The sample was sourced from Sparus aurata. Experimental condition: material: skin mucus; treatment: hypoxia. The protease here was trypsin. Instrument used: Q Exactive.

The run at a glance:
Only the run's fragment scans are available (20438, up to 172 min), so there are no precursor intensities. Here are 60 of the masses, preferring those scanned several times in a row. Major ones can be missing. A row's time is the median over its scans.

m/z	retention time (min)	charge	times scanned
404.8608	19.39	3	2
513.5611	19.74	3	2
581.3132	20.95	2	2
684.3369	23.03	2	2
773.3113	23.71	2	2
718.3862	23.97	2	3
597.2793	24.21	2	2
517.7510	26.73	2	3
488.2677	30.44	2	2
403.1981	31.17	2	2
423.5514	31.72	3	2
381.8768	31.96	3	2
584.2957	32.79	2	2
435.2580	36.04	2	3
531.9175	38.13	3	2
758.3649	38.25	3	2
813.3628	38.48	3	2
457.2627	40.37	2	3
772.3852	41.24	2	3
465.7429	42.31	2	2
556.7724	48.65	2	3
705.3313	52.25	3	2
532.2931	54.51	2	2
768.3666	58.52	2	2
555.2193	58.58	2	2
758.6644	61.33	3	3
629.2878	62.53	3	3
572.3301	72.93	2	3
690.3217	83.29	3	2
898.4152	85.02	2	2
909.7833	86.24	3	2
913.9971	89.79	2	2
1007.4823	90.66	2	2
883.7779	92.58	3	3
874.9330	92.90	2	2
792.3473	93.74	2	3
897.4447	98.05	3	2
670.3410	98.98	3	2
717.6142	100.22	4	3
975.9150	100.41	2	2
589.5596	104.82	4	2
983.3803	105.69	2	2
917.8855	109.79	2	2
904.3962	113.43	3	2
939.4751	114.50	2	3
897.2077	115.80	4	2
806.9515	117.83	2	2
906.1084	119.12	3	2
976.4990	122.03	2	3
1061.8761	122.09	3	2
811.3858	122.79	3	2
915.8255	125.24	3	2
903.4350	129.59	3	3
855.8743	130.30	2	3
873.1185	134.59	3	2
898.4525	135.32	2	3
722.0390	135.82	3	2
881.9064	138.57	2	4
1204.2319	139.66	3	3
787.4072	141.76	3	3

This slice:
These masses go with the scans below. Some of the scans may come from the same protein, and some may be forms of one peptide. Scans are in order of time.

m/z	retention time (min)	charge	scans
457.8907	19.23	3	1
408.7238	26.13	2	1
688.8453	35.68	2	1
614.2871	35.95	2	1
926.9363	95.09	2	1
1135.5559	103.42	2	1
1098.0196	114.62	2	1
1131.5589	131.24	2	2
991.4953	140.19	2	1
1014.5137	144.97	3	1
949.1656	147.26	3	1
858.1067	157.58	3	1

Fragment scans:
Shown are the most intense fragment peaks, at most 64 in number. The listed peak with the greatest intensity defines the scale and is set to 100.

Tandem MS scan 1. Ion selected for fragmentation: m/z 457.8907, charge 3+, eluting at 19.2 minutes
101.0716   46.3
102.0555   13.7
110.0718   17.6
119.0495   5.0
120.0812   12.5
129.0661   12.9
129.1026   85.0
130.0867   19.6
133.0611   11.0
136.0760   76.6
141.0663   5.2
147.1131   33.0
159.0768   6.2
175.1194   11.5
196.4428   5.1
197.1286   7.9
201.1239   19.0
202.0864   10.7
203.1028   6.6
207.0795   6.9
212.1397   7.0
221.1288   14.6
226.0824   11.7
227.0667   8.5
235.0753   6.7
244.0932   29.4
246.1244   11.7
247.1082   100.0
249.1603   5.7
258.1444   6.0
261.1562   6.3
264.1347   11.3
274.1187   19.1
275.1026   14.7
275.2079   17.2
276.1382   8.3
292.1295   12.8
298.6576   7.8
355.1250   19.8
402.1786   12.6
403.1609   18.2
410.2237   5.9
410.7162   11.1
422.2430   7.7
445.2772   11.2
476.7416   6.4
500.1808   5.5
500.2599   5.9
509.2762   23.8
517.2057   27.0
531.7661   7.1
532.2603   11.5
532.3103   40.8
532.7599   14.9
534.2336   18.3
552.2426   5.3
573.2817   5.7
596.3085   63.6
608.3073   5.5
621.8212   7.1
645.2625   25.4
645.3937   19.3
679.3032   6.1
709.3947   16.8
Call: QYQDQLSSM[Oxidation]KK
Confidence: 99%
Assignments:
129.1026 → y1-H2O
136.0760 → Imm-Y
596.3085 → y5
101.0716 → a1
532.3103 → y5-CH4SO
147.1131 → y1
244.0932 → internal QD
517.2057 → b4-H2O
645.2625 → b5-H2O
509.2762 → y4
130.0867 → y1-NH3
645.3937 → y6-CH4SO
274.1187 → b2-H2O
201.1239 → internal LS
403.1609 → b3-NH3
275.2079 → y2
709.3947 → y6
532.7599 → y9-NH3 2+ 13C
275.1026 → b2-NH3
292.1295 → b2
402.1786 → b3-H2O
532.2603 → y9-NH3 2+
264.1347 → a2
445.2772 → y4-CH4SO
410.7162 → y7-NH3 2+
276.1382 → internal M[Oxidation]K
298.6576 → y5 2+
422.2430 → y3
531.7661 → y9-H2O 2+
207.0795 → internal SM[Oxidation]-CO
235.0753 → internal SM[Oxidation]
476.7416 → y8 2+
410.2237 → y7-H2O 2+

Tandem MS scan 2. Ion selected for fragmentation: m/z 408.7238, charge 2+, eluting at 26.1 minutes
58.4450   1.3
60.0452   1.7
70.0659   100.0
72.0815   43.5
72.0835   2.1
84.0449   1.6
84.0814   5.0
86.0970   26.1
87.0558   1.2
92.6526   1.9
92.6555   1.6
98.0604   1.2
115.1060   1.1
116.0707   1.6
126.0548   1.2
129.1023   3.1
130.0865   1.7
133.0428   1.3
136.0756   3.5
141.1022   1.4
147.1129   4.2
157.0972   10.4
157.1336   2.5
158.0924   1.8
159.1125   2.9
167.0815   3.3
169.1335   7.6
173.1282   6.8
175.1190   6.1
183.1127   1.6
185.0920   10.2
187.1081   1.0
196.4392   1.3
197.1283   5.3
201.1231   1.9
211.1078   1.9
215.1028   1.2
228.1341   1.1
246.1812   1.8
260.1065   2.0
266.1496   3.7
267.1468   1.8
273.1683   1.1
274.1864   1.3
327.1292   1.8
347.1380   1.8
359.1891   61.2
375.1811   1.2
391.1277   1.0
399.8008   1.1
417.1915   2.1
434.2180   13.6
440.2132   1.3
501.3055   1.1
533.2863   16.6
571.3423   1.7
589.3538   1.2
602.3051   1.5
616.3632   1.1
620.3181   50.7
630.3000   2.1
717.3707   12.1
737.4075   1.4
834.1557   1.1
Call: VPSVC[Carbamidomethyl]VR
Confidence: 99%
Assignments:
70.0659 → Imm-P
359.1891 → y6 2+
620.3181 → y5
72.0815 → Imm-V
533.2863 → y4
434.2180 → y3
717.3707 → y6
157.0972 → internal PS-CO
185.0920 → internal PS
169.1335 → a2
175.1190 → y1
197.1283 → b2
266.1496 → b3-H2O
167.0815 → internal PS-H2O
159.1125 → internal SV-CO
417.1915 → y3-NH3
260.1065 → internal VC[Carbamidomethyl]
158.0924 → y1-NH3
347.1380 → internal SVC[Carbamidomethyl]
267.1468 → y4 2+
60.0452 → Imm-S
602.3051 → y5-H2O
274.1864 → y2
133.0428 → Imm-C(cam)
187.1081 → internal SV

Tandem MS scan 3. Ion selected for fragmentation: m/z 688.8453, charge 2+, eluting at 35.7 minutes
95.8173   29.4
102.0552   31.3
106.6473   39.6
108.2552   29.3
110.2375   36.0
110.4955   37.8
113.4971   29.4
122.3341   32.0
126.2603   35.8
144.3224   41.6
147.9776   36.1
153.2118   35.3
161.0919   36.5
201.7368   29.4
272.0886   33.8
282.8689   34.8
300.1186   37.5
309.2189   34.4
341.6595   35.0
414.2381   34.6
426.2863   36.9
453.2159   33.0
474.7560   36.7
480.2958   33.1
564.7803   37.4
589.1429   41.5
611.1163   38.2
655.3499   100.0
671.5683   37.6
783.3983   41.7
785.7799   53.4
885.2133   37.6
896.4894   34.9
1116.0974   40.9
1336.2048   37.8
Call: TSEYLQPNPATR
Confidence: 90%
Assignments:
655.3499 → y6
783.3983 → y7
300.1186 → b3-H2O
161.0919 → a2
896.4894 → y8
102.0552 → Imm-E

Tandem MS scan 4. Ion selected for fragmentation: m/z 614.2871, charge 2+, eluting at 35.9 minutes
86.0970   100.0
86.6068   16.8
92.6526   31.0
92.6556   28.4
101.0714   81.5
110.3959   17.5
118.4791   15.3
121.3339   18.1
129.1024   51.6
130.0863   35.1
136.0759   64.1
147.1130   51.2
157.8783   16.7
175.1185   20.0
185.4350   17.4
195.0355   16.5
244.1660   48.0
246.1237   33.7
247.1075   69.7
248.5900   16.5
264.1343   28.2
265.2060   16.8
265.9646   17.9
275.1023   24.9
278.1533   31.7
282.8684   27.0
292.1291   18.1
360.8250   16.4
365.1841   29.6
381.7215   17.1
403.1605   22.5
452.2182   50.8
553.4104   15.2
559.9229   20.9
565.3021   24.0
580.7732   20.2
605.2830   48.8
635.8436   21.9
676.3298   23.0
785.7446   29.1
Relative to scan 1, this peptide measures about 144.09 Da lighter. Shared peaks include scan 1's b2 and y1. Moved by the same mass: scan 1's y3 to 278.1533 (y2 here), y4 to 365.1841 (y3 here), y5 to 452.2182 (y4 here), y6 to 565.3021 (y5 here).
Call: QYQDQLSSMK
Confidence: 99%
Assignments:
86.0970 → Imm-L/I
101.0714 → a1
136.0759 → Imm-Y
129.1024 → y1-H2O
147.1130 → y1
452.2182 → y4
605.2830 → precursor-H2O 2+
130.0863 → y1-NH3
278.1533 → y2
365.1841 → y3
264.1343 → a2
275.1023 → b2-NH3
565.3021 → y5
676.3298 → y6-NH3
403.1605 → b3-NH3
292.1291 → b2

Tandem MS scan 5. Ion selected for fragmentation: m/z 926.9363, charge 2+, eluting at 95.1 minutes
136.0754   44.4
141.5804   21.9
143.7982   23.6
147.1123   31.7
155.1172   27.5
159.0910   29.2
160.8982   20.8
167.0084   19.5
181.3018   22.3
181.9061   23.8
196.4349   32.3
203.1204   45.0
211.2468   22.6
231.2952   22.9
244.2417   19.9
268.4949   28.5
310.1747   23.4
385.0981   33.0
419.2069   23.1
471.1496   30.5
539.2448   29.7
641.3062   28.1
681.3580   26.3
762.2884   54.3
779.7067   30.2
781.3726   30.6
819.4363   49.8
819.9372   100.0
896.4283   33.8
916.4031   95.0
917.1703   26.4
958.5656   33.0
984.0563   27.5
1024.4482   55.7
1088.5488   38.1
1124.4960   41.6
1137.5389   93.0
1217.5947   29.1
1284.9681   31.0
Call: ISNGDDILNEEINDYK as its M+1 isotope
Confidence: 90%
Assignments:
1137.5389 → y9
1024.4482 → y8
136.0754 → Imm-Y
147.1123 → y1
781.3726 → y6
539.2448 → y4
310.1747 → y2

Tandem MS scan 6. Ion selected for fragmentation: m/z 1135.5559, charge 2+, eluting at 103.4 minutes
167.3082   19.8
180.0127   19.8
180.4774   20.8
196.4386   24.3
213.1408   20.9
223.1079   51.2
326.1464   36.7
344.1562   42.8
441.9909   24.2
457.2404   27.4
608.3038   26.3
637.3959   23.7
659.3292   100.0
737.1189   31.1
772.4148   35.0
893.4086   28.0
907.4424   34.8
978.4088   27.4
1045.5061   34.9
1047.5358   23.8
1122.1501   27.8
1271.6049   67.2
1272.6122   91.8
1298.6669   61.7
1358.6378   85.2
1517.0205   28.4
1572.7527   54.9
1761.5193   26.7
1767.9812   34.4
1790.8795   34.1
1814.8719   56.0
Call: NGTAILENVSPEGSELPGC[Carbamidomethyl]LGR
Confidence: 90%
Assignments:
659.3292 → y6
1272.6122 → y12 13C
1358.6378 → y13
1271.6049 → y12
344.1562 → b4
326.1464 → b4-H2O
772.4148 → y7
1045.5061 → y10
907.4424 → y17 2+
457.2404 → b5

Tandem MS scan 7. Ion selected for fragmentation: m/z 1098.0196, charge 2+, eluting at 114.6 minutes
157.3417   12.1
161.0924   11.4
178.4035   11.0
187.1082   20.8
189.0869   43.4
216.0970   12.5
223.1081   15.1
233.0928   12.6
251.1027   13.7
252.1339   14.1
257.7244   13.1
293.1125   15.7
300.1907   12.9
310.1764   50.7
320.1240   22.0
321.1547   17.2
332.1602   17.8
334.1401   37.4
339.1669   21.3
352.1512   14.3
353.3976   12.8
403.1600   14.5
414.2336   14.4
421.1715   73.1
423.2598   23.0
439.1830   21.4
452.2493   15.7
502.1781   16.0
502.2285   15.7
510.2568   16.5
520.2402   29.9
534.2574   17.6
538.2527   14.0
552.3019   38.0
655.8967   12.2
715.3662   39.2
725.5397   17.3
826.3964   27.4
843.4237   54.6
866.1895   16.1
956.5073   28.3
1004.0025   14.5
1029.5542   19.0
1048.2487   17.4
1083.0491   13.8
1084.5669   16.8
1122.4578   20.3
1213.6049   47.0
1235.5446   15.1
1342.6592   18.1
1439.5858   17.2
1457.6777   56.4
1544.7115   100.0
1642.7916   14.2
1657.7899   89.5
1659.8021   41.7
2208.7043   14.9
Call: TSYSVLSDEEQIQYEIYK
Confidence: 99%
Assignments:
1544.7115 → y12
1657.7899 → y13
421.1715 → b4-H2O
1457.6777 → y11
843.4237 → y6
310.1764 → y2
1213.6049 → y9
189.0869 → b2
715.3662 → y5
552.3019 → y4
334.1401 → b3-H2O
520.2402 → b5-H2O
956.5073 → y7
826.3964 → y6-NH3
423.2598 → y3
439.1830 → b4
187.1082 → internal SV
1342.6592 → y10
534.2574 → internal IQYE
1084.5669 → y8
510.2568 → a5
502.1781 → internal DEEQ
293.1125 → internal YE
223.1081 → internal SY-CO
352.1512 → b3
538.2527 → b5
251.1027 → internal SY
300.1907 → internal SVL
233.0928 → internal SY-H2O
161.0924 → a2

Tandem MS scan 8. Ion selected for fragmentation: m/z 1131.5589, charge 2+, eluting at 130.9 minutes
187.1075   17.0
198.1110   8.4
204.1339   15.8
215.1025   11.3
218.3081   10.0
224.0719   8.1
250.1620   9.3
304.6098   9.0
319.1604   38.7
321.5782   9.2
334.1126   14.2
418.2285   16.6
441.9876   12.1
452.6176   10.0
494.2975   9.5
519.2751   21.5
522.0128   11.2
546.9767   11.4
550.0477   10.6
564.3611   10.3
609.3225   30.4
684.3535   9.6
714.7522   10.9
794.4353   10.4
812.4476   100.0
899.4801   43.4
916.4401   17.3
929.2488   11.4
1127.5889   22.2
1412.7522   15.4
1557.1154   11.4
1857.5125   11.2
Call: no peptide assigned

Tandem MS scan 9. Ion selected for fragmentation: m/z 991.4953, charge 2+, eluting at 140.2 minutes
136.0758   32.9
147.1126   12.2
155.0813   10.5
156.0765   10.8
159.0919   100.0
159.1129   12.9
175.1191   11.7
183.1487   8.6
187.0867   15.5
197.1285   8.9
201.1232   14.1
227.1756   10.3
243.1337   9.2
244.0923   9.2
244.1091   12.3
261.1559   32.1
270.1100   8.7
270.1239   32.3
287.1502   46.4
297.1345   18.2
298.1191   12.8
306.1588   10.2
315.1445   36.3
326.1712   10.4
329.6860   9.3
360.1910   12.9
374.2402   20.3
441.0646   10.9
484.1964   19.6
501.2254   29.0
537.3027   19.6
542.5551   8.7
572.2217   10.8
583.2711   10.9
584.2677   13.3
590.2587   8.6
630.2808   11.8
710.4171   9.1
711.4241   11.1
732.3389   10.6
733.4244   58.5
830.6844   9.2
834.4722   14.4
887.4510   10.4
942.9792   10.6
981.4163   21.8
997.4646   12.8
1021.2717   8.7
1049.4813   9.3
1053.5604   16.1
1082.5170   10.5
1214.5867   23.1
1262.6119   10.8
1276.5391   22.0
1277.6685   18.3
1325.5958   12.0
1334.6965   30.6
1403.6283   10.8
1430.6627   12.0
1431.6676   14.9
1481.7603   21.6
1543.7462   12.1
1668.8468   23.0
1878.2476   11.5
Call: QWWFGGGTDLTPVYINK
Confidence: 99%
Assignments:
159.0919 → Imm-W
733.4244 → y6
287.1502 → a2
315.1445 → b2
136.0758 → Imm-Y
261.1559 → y2
1334.6965 → y13
501.2254 → b3
1481.7603 → y14
374.2402 → y3
484.1964 → b3-NH3
537.3027 → y4
1277.6685 → y12
297.1345 → b2-H2O
834.4722 → y7
360.1910 → internal PVY
298.1191 → b2-NH3
147.1126 → y1
630.2808 → b4-H2O
197.1285 → internal PV

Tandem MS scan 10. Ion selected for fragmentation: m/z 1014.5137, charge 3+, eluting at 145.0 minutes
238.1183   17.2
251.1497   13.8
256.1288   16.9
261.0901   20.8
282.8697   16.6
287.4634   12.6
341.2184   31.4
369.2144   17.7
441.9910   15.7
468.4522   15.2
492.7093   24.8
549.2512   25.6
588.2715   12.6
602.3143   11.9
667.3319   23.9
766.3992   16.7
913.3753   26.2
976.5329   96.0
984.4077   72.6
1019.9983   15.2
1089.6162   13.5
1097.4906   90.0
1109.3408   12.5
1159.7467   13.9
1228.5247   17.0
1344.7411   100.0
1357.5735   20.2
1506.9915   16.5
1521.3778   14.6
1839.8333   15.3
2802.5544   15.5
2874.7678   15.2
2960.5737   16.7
Call: HLEGMSEEAIMELNLPTGIPIVYELDK
Confidence: 90%
Assignments:
1344.7411 → y12
976.5329 → y8
1097.4906 → b10
984.4077 → b9
341.2184 → internal LNL
913.3753 → b8
549.2512 → b10 2+
492.7093 → b9 2+
667.3319 → y5
261.0901 → internal ME
1357.5735 → b12
369.2144 → internal LPTG
238.1183 → internal PTG-H2O
1228.5247 → b11
256.1288 → internal PTG
766.3992 → y6
251.1497 → b2
1089.6162 → y9
602.3143 → internal PIVYE

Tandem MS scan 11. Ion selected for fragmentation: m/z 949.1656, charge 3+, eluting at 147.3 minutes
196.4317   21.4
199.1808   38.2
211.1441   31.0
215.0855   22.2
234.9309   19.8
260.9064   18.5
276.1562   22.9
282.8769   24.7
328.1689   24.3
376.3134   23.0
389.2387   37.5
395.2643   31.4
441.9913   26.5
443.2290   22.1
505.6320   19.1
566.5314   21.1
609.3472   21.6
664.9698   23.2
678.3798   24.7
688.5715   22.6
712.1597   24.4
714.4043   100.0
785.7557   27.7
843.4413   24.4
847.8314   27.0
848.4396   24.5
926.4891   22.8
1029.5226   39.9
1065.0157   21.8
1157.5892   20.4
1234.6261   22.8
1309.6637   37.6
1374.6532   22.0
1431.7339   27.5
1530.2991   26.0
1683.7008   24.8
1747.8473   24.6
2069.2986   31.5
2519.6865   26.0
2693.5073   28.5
Call: MTLPLIAITYLDQTNQWEPEVIEK
Confidence: 90%
Assignments:
714.4043 → y6
1029.5226 → y8
389.2387 → y3
395.2643 → internal PLIA
843.4413 → y7
328.1689 → b3-H2O
276.1562 → y2
215.0855 → b2-H2O
443.2290 → b4
1157.5892 → y9

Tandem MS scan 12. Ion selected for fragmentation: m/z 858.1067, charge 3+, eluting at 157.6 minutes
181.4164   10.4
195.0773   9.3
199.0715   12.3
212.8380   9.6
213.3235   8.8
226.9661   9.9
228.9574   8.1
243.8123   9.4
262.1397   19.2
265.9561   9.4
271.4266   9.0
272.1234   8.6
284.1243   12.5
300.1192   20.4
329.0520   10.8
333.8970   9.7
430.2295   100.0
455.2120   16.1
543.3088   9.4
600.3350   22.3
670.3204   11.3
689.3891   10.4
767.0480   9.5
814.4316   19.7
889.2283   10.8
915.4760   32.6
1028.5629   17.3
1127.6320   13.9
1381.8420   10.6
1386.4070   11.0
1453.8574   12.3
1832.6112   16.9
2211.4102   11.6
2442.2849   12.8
Call: DTTPDELLSAVMTAVLTDVGLPADK
Confidence: 90%
Assignments:
430.2295 → y4
915.4760 → y9
600.3350 → y6
300.1192 → b3-H2O
814.4316 → y8
262.1397 → y2
1028.5629 → y10
455.2120 → internal PDEL
1127.6320 → y11
284.1243 → internal PAD
199.0715 → b2-H2O
543.3088 → y5
272.1234 → internal DVG

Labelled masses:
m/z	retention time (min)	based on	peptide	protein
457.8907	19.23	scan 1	QYQDQLSSM[Oxidation]KK	pof1b
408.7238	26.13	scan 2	VPSVC[Carbamidomethyl]VR	Galactose-specific lectin nattectin-like (A0A671U4T8)
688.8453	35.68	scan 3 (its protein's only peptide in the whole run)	TSEYLQPNPATR	SH3GL1 (rests on one peptide)
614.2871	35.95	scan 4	QYQDQLSSMK	pof1b
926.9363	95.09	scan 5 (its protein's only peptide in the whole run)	ISNGDDILNEEINDYK as its M+1 isotope	RNF20 (rests on one peptide)
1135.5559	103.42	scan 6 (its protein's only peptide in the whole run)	NGTAILENVSPEGSELPGC[Carbamidomethyl]LGR	RENBP (rests on one peptide)
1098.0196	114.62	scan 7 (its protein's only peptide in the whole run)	TSYSVLSDEEQIQYEIYK	CTSB (rests on one peptide)
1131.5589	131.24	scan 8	unlabelled	-
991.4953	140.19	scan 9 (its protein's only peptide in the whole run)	QWWFGGGTDLTPVYINK	CPOX (rests on one peptide)
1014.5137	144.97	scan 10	HLEGMSEEAIMELNLPTGIPIVYELDK	pgam1b
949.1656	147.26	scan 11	MTLPLIAITYLDQTNQWEPEVIEK	Complement C3-like (A0A671XQY0)
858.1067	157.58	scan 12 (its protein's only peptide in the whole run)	DTTPDELLSAVMTAVLTDVGLPADK	ACAA1 (rests on one peptide)

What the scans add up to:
- Scans 1 and 4: 2 peptides of POF1B helix-loop-helix domain-containing protein (pof1b, A0A671VT07). These scans cover residues 212-222 of its 348 residues.